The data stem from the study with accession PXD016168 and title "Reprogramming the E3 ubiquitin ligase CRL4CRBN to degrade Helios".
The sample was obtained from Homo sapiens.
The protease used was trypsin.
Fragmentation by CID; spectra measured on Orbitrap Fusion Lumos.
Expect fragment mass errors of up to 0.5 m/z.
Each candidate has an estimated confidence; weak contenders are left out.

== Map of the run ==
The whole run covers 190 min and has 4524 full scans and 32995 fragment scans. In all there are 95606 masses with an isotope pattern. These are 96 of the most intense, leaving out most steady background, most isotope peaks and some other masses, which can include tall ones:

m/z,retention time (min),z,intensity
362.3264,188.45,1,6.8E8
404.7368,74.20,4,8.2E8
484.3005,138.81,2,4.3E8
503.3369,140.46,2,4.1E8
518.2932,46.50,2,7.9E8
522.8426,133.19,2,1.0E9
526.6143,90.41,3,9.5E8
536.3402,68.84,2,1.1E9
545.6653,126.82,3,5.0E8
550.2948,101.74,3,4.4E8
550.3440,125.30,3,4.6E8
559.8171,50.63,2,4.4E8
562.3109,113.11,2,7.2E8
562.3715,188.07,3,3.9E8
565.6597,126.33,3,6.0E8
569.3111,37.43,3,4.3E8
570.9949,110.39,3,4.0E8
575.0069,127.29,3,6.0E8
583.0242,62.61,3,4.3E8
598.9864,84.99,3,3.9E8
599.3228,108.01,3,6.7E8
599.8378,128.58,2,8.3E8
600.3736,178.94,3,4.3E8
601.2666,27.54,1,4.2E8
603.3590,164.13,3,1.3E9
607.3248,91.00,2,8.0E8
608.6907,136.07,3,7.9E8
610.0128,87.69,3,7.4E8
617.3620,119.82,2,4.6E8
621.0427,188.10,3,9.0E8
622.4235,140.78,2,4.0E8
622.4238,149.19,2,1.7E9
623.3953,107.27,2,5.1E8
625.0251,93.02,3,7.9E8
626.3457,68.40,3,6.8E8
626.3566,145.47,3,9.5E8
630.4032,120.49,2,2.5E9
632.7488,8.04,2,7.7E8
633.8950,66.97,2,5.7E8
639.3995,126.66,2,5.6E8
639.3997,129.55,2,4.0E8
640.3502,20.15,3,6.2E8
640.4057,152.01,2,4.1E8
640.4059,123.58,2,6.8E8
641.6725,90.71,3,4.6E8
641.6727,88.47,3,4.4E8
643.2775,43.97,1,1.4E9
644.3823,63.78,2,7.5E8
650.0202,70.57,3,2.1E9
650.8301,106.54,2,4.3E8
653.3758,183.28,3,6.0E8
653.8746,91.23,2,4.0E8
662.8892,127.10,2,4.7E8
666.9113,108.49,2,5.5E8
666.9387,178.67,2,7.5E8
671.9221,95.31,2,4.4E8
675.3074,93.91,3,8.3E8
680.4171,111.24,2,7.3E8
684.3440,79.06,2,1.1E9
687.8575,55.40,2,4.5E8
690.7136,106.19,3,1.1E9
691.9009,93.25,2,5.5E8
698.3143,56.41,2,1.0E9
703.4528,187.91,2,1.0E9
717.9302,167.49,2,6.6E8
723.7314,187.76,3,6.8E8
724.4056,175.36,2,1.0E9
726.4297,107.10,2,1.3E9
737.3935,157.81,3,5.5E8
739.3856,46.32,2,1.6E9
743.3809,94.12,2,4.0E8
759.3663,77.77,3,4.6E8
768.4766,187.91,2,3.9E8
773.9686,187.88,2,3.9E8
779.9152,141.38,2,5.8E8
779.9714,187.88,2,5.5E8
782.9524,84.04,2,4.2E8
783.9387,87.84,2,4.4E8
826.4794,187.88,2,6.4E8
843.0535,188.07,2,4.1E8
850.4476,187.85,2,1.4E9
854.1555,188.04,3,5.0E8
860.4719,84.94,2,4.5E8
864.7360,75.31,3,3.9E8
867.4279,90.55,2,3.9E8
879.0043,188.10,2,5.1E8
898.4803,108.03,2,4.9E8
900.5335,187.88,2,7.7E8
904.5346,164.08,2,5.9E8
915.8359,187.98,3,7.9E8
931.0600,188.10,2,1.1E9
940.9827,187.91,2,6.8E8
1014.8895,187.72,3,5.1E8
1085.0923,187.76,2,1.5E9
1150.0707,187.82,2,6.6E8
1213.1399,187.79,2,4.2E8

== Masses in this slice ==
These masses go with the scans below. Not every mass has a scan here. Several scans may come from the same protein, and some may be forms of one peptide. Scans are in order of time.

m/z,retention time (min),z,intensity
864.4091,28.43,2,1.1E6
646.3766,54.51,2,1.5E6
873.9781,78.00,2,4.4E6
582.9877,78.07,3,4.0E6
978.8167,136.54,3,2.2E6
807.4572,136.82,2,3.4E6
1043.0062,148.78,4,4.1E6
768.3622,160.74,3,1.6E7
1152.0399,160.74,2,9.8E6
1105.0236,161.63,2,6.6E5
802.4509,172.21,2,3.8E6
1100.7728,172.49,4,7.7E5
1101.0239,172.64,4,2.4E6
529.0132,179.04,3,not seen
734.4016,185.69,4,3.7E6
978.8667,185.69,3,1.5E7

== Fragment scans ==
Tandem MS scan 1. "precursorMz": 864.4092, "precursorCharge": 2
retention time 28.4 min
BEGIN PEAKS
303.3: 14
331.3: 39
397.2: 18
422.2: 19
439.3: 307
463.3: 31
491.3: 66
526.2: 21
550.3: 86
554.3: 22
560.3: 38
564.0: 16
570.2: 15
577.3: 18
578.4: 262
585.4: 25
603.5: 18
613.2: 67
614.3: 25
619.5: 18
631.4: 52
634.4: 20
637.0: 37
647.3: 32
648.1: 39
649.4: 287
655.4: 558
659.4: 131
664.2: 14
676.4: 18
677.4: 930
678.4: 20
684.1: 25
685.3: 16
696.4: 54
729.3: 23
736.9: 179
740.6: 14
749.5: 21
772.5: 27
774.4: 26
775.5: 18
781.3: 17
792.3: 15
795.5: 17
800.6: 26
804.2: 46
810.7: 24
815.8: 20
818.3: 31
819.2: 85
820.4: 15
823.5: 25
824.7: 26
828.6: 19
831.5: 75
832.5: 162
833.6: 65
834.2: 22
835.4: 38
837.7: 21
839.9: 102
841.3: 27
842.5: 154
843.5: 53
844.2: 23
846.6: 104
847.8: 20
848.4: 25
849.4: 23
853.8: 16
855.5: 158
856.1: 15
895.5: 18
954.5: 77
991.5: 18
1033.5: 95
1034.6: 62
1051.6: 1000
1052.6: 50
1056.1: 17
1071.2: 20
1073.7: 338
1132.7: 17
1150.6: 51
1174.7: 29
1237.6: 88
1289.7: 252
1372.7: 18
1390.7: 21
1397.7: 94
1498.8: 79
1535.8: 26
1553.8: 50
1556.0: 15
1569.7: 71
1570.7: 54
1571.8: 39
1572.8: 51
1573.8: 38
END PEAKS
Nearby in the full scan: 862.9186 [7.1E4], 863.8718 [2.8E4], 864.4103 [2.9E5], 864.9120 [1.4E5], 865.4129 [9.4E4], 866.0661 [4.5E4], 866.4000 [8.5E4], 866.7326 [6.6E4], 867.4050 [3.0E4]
Suggested sequence: (tmt)-TC(cam)SVPPSDTDTYR (prob. 0.99)
Peak labels:
* 303.3 = a1
* 331.3 = b1
* 439.3 = y3
* 463.3 = a2
* 491.3 = b2
* 550.3 = a3
* 554.3 = y4
* 560.3 = b3-H2O
* 578.4 = b3
* 649.4 = a4
* 655.4 = y5
* 659.4 = b4-H2O
* 677.4 = b4
* 678.4 = b4 M+1
* 774.4 = b5
* 855.5 = parent-H2O++
* 954.5 = y8
* 1033.5 = y9-H2O
* 1051.6 = y9
* 1052.6 = y9 M+1
* 1073.7 = b8
* 1150.6 = y10
* 1174.7 = b9
* 1237.6 = y11
* 1289.7 = b10
* 1372.7 = b11-H2O
* 1390.7 = b11
* 1397.7 = y12
* 1535.8 = b12-H2O
* 1553.8 = b12

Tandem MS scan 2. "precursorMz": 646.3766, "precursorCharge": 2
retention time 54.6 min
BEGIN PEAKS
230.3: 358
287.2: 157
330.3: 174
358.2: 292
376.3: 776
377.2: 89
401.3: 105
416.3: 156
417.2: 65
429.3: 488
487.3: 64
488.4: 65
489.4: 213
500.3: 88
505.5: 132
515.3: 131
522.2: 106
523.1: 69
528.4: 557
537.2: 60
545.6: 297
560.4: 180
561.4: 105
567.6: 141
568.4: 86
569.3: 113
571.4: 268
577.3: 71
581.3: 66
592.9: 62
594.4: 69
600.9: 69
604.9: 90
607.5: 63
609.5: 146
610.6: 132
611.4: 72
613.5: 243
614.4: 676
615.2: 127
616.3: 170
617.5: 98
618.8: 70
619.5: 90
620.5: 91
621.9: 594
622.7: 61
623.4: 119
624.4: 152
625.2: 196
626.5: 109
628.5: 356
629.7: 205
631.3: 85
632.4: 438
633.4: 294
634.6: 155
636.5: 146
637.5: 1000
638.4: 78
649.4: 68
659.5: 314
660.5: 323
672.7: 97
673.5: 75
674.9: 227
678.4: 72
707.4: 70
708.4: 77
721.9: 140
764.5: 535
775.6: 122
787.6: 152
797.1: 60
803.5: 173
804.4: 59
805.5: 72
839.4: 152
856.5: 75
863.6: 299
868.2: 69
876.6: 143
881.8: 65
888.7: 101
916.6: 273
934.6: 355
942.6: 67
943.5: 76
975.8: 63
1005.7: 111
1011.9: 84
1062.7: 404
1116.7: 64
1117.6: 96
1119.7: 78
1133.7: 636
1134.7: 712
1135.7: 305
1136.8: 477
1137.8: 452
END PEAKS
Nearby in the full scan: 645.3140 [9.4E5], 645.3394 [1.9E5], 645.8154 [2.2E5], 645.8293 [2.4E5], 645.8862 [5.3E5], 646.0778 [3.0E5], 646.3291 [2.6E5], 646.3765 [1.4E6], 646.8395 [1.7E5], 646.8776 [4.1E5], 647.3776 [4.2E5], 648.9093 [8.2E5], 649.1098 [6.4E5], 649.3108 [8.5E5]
Suggested sequence: (tmt)-GAAVDC(cam)LK(tmt) (prob. 0.95)
Peak labels:
* 287.2 = b1
* 330.3 = a2
* 358.2 = b2
* 376.3 = y1
* 377.2 = y1 M+1
* 401.3 = a3
* 429.3 = b3
* 489.4 = y2
* 528.4 = b4
* 632.4 = y3-NH3
* 637.5 = parent-H2O++
* 649.4 = y3
* 764.5 = y4
* 803.5 = b6
* 804.4 = b6 M+1
* 863.6 = y5
* 916.6 = b7
* 934.6 = y6
* 1005.7 = y7

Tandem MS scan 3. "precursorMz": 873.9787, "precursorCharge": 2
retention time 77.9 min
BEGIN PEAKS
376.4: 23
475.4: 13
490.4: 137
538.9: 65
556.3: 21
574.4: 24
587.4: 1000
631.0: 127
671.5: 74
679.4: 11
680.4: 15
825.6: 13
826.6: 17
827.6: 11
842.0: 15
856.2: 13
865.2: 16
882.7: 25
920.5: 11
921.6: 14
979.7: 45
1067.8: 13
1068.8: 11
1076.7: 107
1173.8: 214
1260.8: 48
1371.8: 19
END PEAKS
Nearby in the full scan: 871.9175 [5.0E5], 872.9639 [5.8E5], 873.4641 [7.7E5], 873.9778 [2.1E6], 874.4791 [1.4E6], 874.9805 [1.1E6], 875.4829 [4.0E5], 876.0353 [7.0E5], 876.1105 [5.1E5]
Suggested sequence: EDEISPPPPNPVVK(tmt) (prob. 0.99)
Peak labels:
* 376.4 = y1
* 475.4 = y2
* 490.4 = y7++
* 538.9 = y8++
* 556.3 = b5-H2O
* 574.4 = b5
* 587.4 = y9++
* 631.0 = y10++
* 882.7 = y6
* 979.7 = y7
* 1076.7 = y8
* 1173.8 = y9
* 1260.8 = y10
* 1371.8 = b13

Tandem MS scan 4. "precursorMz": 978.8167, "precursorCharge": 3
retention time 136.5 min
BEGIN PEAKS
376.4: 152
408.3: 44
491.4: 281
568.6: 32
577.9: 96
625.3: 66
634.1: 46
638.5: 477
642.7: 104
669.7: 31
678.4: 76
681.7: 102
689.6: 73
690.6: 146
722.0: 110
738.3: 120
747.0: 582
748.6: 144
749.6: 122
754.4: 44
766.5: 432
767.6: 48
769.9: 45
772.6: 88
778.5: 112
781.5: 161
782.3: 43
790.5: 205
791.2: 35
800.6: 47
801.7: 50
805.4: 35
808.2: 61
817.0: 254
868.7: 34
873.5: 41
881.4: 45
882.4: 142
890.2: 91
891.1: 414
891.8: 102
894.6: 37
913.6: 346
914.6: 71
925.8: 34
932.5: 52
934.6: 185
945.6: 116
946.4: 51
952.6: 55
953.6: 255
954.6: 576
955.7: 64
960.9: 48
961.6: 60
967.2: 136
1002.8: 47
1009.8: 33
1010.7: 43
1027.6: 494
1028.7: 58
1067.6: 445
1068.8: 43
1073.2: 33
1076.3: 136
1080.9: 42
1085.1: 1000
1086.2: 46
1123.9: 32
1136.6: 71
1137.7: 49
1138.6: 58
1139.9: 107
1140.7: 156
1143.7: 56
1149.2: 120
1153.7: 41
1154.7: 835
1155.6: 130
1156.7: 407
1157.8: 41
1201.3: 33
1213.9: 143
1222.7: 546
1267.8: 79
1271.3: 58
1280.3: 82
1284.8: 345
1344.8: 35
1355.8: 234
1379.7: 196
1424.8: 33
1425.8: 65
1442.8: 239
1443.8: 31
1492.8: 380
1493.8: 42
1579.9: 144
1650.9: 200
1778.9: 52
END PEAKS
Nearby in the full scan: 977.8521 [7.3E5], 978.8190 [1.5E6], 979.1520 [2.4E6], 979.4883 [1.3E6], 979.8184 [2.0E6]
Suggested sequence: (tmt)-PTC(cam)TTYNSPQLSAQENFQFDK(tmt) (prob. 0.98)
Peak labels:
* 376.4 = y1
* 491.4 = y2
* 577.9 = b8++
* 638.5 = y3
* 681.7 = b10-H2O++
* 689.6 = b4
* 690.6 = b10++
* 722.0 = y10++
* 738.3 = b11-H2O++
* 747.0 = b11++
* 766.5 = y4
* 767.6 = y4 M+1
* 778.5 = y11++
* 781.5 = b12-H2O++
* 790.5 = b5
* 817.0 = b13-H2O++
* 890.2 = b14++
* 891.1 = y13++
* 913.6 = y5
* 914.6 = y5 M+1
* 934.6 = y14++
* 945.6 = b15-H2O++
* 953.6 = b6
* 954.6 = b15++
* 1010.7 = y6-NH3
* 1027.6 = y6
* 1028.7 = y6 M+1
* 1067.6 = b7
* 1068.8 = b7 M+1
* 1073.2 = y16++
* 1076.3 = b17-H2O++
* 1085.1 = b17++
* 1136.6 = b8-H2O
* 1137.7 = b8-H2O M+1
* 1149.2 = b18++
* 1154.7 = b8
* 1155.6 = b8 M+1
* 1156.7 = y7
* 1157.8 = y7 M+1
* 1213.9 = b19-H2O++
* 1222.7 = b19++
* 1267.8 = y8-NH3
* 1280.3 = b20++
* 1284.8 = y8
* 1355.8 = y9
* 1379.7 = b10
* 1424.8 = y10-H2O
* 1425.8 = y10-NH3
* 1442.8 = y10
* 1443.8 = y10 M+1
* 1492.8 = b11
* 1493.8 = b11 M+1
* 1579.9 = b12
* 1650.9 = b13
* 1778.9 = b14

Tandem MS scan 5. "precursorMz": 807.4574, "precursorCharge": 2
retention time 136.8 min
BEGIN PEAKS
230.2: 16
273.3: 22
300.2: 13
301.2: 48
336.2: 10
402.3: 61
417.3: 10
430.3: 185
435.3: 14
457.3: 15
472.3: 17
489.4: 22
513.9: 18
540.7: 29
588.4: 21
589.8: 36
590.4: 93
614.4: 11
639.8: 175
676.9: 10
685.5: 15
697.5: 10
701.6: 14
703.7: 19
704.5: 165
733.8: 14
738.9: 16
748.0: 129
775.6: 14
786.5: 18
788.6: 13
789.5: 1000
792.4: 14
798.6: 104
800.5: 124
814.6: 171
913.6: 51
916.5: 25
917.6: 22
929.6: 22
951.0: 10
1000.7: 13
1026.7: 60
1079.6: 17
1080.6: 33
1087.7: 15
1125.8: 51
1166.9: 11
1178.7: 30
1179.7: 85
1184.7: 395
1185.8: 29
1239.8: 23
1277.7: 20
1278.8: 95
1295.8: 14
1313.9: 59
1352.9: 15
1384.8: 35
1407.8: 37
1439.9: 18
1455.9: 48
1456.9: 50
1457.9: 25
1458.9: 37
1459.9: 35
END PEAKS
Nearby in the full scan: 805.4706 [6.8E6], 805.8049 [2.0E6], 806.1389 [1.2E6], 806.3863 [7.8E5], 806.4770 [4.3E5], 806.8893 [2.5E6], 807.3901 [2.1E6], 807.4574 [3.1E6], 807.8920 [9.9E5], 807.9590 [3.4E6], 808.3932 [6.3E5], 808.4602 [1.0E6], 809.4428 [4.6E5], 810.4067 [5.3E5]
Suggested sequence: (tmt)-AEPSADLLVNLSR (prob. 0.99)
Peak labels:
* 273.3 = a1
* 301.2 = b1
* 402.3 = a2
* 430.3 = b2
* 489.4 = y4
* 588.4 = y5
* 798.6 = parent-H2O++
* 800.5 = b6
* 814.6 = y7
* 913.6 = b7
* 929.6 = y8
* 1026.7 = b8
* 1125.8 = b9
* 1184.7 = y11
* 1185.8 = y11 M+1
* 1239.8 = b10
* 1313.9 = y12

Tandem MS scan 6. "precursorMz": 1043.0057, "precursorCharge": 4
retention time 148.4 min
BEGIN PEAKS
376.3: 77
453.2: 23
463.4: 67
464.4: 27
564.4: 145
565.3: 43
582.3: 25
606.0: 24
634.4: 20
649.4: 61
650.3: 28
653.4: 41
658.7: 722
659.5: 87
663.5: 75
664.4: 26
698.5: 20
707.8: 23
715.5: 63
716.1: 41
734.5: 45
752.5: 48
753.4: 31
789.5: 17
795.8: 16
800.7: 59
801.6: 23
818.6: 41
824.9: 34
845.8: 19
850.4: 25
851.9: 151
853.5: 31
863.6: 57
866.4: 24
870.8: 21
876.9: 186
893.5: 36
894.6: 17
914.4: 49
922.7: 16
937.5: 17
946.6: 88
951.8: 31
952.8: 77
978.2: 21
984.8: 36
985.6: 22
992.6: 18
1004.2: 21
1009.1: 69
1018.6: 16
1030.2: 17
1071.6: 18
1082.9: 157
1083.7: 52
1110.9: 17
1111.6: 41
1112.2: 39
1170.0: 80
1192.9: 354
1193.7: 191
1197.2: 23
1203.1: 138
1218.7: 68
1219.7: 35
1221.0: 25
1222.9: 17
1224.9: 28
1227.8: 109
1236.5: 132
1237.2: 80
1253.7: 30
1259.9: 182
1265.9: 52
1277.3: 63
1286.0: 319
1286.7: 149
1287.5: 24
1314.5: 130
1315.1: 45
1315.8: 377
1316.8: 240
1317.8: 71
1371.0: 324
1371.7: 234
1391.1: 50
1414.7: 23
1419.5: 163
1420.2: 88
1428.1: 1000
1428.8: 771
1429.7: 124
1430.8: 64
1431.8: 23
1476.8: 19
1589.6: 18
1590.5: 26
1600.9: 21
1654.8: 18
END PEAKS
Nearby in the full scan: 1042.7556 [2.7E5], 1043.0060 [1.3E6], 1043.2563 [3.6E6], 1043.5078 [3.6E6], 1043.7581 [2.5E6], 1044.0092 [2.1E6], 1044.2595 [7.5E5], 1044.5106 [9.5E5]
Suggested sequence: (tmt)-PAEGNPTDQAGFSEDRDFGYSVGLNPPEEEAVTSK(tmt) (prob. 0.99)
Peak labels:
* 376.3 = y1
* 463.4 = y2
* 464.4 = y2 M+1
* 564.4 = y3
* 565.3 = y3 M+1
* 658.7 = y10++
* 663.5 = y4
* 664.4 = y4 M+1
* 698.5 = b5
* 734.5 = y5
* 863.6 = y6
* 992.6 = y7
* 1009.1 = b17++
* 1082.9 = b18++
* 1192.9 = b20++
* 1193.7 = b10-NH3
* 1218.7 = y9
* 1219.7 = y9 M+1
* 1236.5 = b21++
* 1286.0 = b22++
* 1314.5 = b23++
* 1315.8 = y10
* 1316.8 = y10 M+1
* 1371.0 = b24++
* 1414.7 = b12
* 1428.1 = b25++

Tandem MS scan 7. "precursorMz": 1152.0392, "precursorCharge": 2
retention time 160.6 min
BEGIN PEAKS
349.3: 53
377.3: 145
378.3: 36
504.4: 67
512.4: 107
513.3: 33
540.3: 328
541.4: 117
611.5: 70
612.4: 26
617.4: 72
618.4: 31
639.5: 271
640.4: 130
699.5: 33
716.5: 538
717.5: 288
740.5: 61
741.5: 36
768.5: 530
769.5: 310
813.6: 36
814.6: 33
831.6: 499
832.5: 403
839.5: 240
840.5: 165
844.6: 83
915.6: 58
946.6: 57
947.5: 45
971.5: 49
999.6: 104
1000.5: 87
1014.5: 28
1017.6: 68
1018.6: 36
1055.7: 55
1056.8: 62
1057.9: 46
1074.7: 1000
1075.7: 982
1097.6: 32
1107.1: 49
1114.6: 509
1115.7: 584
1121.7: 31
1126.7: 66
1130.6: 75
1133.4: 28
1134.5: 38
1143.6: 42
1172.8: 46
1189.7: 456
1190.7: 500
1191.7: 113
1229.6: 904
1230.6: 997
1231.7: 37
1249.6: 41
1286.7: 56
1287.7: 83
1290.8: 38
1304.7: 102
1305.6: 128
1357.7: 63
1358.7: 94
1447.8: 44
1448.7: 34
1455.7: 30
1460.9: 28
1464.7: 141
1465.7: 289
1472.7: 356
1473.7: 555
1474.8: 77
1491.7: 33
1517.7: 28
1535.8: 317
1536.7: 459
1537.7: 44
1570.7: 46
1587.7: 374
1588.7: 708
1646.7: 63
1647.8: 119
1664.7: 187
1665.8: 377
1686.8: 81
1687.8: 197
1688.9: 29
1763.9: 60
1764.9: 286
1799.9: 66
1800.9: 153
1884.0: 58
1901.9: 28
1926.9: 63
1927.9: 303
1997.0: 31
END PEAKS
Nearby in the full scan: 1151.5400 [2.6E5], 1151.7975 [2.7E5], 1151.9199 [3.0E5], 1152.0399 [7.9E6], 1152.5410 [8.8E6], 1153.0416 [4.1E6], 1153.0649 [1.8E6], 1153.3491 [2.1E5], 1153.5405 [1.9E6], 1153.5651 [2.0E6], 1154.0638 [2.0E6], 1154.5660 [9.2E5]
Suggested sequence: (tmt)-FYVEAC(cam)DDGADDVLTIDR (prob. 0.99)
Peak labels:
* 349.3 = a1
* 377.3 = b1
* 378.3 = b1 M+1
* 504.4 = y4
* 512.4 = a2
* 540.3 = b2
* 541.4 = b2 M+1
* 611.5 = a3
* 617.4 = y5
* 618.4 = y5 M+1
* 639.5 = b3
* 640.4 = b3 M+1
* 699.5 = y6-NH3
* 716.5 = y6
* 717.5 = y6 M+1
* 740.5 = a4
* 768.5 = b4
* 769.5 = b4 M+1
* 813.6 = y7-H2O
* 831.6 = y7
* 839.5 = b5
* 840.5 = b5 M+1
* 946.6 = y8
* 971.5 = a6
* 999.6 = b6
* 1017.6 = y9
* 1018.6 = y9 M+1
* 1056.8 = y10-H2O
* 1057.9 = y10-H2O M+1
* 1074.7 = y10
* 1097.6 = b7-NH3
* 1114.6 = b7
* 1189.7 = y11
* 1229.6 = b8
* 1287.7 = y12-NH3
* 1304.7 = y12
* 1357.7 = b10
* 1447.8 = y13-NH3
* 1448.7 = y13-NH3 M+1
* 1455.7 = b11-NH3
* 1464.7 = y13
* 1472.7 = b11
* 1517.7 = y14-H2O
* 1535.8 = y14
* 1570.7 = b12-NH3
* 1587.7 = b12
* 1646.7 = y15-H2O
* 1647.8 = y15-NH3
* 1664.7 = y15
* 1686.8 = b13
* 1763.9 = y16
* 1799.9 = b14
* 1926.9 = y17
* 1997.0 = b16-NH3

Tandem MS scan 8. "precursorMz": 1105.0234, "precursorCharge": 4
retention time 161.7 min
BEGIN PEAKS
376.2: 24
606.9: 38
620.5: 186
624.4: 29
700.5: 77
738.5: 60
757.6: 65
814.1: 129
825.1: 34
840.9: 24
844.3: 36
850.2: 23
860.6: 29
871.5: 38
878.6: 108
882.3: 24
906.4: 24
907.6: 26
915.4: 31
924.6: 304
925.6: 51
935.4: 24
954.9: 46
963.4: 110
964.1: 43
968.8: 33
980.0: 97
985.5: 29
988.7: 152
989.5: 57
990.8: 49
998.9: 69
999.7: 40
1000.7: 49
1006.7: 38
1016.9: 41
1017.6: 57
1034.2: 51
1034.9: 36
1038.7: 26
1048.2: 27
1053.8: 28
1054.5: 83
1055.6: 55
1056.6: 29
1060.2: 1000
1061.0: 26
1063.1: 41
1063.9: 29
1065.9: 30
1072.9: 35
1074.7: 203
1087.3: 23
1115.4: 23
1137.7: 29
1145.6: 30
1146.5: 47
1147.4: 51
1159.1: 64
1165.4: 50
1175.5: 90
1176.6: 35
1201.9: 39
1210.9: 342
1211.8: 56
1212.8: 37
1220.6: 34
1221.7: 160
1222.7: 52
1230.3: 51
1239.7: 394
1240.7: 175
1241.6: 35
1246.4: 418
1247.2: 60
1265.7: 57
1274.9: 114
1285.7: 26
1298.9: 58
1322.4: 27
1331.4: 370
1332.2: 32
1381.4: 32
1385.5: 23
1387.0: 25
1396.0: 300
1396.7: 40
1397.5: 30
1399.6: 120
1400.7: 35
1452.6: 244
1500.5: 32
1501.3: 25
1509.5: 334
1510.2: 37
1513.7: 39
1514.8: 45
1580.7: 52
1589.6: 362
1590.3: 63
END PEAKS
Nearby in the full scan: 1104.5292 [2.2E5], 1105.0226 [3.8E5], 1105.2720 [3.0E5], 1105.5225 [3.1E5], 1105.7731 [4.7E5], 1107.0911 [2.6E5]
Suggested sequence: (tmt)-SALEAGQVSSALTC(cam)HSFGDGSGAAGLELNC(cam)PSMGENTM(ox)K(tmt) picked at isotope +1 (prob. 0.98)
Peak labels:
* 376.2 = y1
* 620.5 = y9++
* 624.4 = y3
* 738.5 = y4
* 814.1 = y12++
* 878.6 = y13++
* 924.6 = y6
* 925.6 = y6 M+1
* 963.4 = y15++
* 985.5 = b8
* 988.7 = b17++
* 1054.5 = b9-H2O
* 1074.7 = b19++
* 1175.5 = b22++
* 1210.9 = b23++
* 1239.7 = y9
* 1240.7 = y9 M+1
* 1246.4 = b24++
* 1274.9 = b25++
* 1331.4 = b26++
* 1396.0 = b27++
* 1399.6 = y10
* 1400.7 = y10 M+1
* 1452.6 = b28++
* 1509.5 = b29++
* 1513.7 = y11
* 1514.8 = y11 M+1
* 1589.6 = b30++

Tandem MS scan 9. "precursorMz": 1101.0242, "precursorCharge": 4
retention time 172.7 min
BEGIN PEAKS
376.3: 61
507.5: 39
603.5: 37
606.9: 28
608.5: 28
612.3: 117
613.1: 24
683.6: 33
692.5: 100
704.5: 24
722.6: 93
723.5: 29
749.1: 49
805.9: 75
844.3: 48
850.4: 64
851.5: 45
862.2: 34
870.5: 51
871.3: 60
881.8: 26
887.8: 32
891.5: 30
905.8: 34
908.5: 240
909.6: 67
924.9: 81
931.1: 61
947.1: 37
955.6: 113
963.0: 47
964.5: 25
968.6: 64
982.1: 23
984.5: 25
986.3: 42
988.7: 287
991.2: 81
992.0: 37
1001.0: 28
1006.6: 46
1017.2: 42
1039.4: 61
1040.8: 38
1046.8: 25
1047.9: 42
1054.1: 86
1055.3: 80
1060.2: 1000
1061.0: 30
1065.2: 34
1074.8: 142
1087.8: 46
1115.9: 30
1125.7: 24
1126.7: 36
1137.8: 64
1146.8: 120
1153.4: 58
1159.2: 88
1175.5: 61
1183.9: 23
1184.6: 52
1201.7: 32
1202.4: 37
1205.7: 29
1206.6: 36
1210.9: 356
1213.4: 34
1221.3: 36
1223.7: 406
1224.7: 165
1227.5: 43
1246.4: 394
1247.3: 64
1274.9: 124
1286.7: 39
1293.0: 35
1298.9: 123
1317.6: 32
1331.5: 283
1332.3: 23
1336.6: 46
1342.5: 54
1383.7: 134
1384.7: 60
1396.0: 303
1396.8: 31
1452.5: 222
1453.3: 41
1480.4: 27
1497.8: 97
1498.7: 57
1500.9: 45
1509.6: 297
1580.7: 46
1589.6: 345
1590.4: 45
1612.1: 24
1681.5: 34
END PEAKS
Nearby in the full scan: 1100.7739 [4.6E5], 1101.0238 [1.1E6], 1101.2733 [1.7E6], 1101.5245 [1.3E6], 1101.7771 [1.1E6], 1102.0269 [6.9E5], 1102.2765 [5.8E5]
Suggested sequence: (tmt)-SALEAGQVSSALTC(cam)HSFGDGSGAAGLELNC(cam)PSMGENTMK(tmt) picked at isotope +1 (prob. 0.90) / (tmt)-SALEAGQ(deam)VSSALTC(cam)HSFGDGSGAAGLELNC(cam)PSMGENTMK(tmt) (prob. 0.10)
Peak labels (first sequence):
* 376.3 = y1
* 507.5 = y2
* 608.5 = y3
* 612.3 = y9++ or b4-H2O
* 692.5 = y10++
* 704.5 = y4-H2O
* 722.6 = y4
* 723.5 = y4 M+1
* 908.5 = y6
* 909.6 = y6 M+1
* 955.6 = y15++
* 968.6 = b8-NH3
* 988.7 = b17++
* 991.2 = y16++
* 1074.8 = b19++
* 1126.7 = y8
* 1146.8 = b21++
* 1205.7 = y9-H2O
* 1210.9 = b23++
* 1213.4 = y22++
* 1223.7 = y9
* 1224.7 = y9 M+1
* 1246.4 = b24++
* 1274.9 = b25++
* 1286.7 = y23++
* 1331.5 = b26++
* 1383.7 = y10
* 1384.7 = y10 M+1
* 1396.0 = b27++
* 1452.5 = b28++
* 1497.8 = y11
* 1498.7 = y11 M+1
* 1509.6 = b29++
* 1589.6 = b30++
* 1681.5 = b32++

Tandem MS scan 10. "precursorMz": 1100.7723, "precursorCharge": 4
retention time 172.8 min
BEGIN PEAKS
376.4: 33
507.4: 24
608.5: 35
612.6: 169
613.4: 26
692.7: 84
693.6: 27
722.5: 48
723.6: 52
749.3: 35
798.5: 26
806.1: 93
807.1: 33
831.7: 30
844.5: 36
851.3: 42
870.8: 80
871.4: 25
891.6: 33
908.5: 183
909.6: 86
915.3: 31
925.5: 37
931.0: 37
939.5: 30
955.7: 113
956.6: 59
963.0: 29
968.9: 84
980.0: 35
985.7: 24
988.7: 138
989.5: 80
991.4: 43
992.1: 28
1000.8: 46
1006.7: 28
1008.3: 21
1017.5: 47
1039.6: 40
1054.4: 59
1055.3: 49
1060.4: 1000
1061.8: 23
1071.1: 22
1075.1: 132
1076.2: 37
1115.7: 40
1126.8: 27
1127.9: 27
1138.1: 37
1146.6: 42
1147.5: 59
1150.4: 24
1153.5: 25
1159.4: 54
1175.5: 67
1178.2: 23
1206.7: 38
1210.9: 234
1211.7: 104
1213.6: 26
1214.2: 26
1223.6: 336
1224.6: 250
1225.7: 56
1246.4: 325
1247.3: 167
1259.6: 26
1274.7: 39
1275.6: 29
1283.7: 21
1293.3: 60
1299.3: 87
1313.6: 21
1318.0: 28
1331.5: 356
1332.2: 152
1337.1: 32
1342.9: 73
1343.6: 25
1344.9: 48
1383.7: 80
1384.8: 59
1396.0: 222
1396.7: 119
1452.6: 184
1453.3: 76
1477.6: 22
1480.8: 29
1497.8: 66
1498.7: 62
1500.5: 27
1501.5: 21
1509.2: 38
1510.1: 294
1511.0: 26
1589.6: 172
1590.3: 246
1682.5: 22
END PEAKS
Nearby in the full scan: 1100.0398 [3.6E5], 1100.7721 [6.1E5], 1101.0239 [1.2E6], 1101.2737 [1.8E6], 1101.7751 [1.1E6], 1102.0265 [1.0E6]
Suggested sequence: (tmt)-SALEAGQVSSALTC(cam)HSFGDGSGAAGLELNC(cam)PSMGENTMK(tmt) (prob. 0.99)
Peak labels:
* 376.4 = y1
* 507.4 = y2
* 608.5 = y3
* 692.7 = y10++
* 722.5 = y4
* 806.1 = y12++
* 908.5 = y6
* 909.6 = y6 M+1
* 955.7 = y15++
* 985.7 = b8
* 988.7 = b17++
* 1039.6 = y7
* 1146.6 = b21++
* 1210.9 = b23++
* 1223.6 = y9
* 1224.6 = y9 M+1
* 1246.4 = b24++
* 1274.7 = b25++
* 1331.5 = b26++
* 1343.6 = b12
* 1383.7 = y10
* 1384.8 = y10 M+1
* 1396.0 = b27++
* 1452.6 = b28++
* 1497.8 = y11
* 1498.7 = y11 M+1
* 1589.6 = b30++

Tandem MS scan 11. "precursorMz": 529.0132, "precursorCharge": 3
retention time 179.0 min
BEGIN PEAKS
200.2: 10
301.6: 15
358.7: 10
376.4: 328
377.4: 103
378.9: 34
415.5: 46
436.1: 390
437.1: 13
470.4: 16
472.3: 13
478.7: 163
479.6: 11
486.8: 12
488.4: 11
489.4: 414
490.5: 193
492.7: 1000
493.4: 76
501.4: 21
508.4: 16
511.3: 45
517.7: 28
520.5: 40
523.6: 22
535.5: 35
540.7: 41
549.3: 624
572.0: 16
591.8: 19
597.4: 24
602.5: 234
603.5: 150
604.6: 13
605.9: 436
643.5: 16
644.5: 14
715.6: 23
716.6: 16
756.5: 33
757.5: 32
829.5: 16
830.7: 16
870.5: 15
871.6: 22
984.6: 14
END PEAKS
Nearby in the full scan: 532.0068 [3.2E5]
Suggested sequence: (tmt)-HYLINILLK(tmt) (prob. 0.99)
Peak labels:
* 376.4 = y1
* 377.4 = y1 M+1
* 378.9 = b4++
* 415.5 = y5++
* 436.1 = b5++
* 489.4 = y2
* 492.7 = b6++
* 549.3 = b7++
* 602.5 = y3
* 715.6 = y4
* 756.5 = b4
* 870.5 = b5

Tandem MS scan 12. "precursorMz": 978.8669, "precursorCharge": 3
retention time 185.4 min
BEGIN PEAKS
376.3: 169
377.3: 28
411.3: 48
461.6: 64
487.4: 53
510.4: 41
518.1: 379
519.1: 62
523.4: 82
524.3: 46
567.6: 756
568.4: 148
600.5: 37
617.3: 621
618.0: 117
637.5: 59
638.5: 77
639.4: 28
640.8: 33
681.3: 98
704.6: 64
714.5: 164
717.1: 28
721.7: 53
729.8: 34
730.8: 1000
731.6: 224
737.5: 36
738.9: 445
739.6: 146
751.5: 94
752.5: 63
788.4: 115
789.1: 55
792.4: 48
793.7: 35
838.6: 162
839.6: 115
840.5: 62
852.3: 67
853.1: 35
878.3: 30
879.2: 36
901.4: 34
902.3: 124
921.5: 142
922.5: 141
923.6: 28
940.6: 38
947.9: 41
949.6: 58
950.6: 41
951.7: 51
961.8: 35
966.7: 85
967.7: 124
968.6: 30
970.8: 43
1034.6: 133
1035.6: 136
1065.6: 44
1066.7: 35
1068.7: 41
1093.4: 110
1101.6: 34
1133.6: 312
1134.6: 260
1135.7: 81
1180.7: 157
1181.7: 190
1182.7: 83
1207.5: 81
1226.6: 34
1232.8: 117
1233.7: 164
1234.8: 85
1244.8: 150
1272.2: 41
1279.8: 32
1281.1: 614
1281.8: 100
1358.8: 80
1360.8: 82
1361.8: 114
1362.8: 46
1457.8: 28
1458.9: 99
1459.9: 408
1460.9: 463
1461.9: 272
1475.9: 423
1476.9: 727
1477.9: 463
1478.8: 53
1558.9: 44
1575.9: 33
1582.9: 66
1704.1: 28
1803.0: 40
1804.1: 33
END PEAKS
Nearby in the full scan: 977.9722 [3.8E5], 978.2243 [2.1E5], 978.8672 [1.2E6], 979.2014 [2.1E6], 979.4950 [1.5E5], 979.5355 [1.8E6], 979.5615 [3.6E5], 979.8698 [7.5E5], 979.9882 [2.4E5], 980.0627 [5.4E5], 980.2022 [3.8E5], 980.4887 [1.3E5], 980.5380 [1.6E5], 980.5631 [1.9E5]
Suggested sequence: (tmt)-STTSGEELVVQVPVVDVQSNNFK(tmt) (prob. 0.99)
Peak labels:
* 376.3 = y1
* 377.3 = y1 M+1
* 518.1 = b8++
* 523.4 = y2
* 567.6 = b9++
* 637.5 = y3
* 681.3 = b11++
* 730.8 = b12++
* 751.5 = y4
* 788.4 = y12++
* 792.4 = b6
* 838.6 = y5
* 878.3 = b15++
* 921.5 = b7
* 949.6 = y6-NH3
* 950.6 = y6-NH3 M+1
* 966.7 = y6
* 1034.6 = b8
* 1065.6 = y7
* 1066.7 = y7 M+1
* 1133.6 = b9
* 1134.6 = b9 M+1
* 1180.7 = y8
* 1232.8 = b10
* 1279.8 = y9
* 1360.8 = b11
* 1361.8 = y10-NH3
* 1362.8 = y10-NH3 M+1
* 1457.8 = y11-H2O
* 1459.9 = b12
* 1460.9 = b12 M+1
* 1475.9 = y11

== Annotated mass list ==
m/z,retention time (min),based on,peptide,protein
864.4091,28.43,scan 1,(tmt)-TC(cam)SVPPSDTDTYR,ANKLE2
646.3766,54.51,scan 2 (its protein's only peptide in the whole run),(tmt)-GAAVDC(cam)LK(tmt),ANKRD16 (rests on one peptide)
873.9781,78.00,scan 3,EDEISPPPPNPVVK(tmt),PRKAR1A
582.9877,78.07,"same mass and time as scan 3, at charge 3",EDEISPPPPNPVVK(tmt),PRKAR1A
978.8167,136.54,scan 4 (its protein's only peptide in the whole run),(tmt)-PTC(cam)TTYNSPQLSAQENFQFDK(tmt),MEAK7 (rests on one peptide)
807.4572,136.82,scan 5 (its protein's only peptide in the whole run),(tmt)-AEPSADLLVNLSR,SIGIRR (rests on one peptide)
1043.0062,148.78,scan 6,(tmt)-PAEGNPTDQAGFSEDRDFGYSVGLNPPEEEAVTSK(tmt),ANKLE2
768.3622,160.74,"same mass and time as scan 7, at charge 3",(tmt)-FYVEAC(cam)DDGADDVLTIDR,SACM1L
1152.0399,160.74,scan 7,(tmt)-FYVEAC(cam)DDGADDVLTIDR,SACM1L
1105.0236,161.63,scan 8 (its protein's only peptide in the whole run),(tmt)-SALEAGQVSSALTC(cam)HSFGDGSGAAGLELNC(cam)PSMGENTM(ox)K(tmt) picked at isotope +1,PHF20 (rests on one peptide)
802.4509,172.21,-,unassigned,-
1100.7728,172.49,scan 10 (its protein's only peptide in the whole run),(tmt)-SALEAGQVSSALTC(cam)HSFGDGSGAAGLELNC(cam)PSMGENTMK(tmt),PHF20 (rests on one peptide)
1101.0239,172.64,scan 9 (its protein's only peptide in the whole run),(tmt)-SALEAGQVSSALTC(cam)HSFGDGSGAAGLELNC(cam)PSMGENTMK(tmt) picked at isotope +1,PHF20 (rests on one peptide)
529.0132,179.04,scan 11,(tmt)-HYLINILLK(tmt),RALGAPA2
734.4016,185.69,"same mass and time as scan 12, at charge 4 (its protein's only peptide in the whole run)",(tmt)-STTSGEELVVQVPVVDVQSNNFK(tmt),TOE1 (rests on one peptide)
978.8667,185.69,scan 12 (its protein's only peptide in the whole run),(tmt)-STTSGEELVVQVPVVDVQSNNFK(tmt),TOE1 (rests on one peptide)

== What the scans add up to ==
- Scans 1 and 6: 2 peptides of Ankyrin repeat and LEM domain-containing protein 2 (ANKLE2, Q86XL3). These scans cover residues 140-187 of its 938 residues.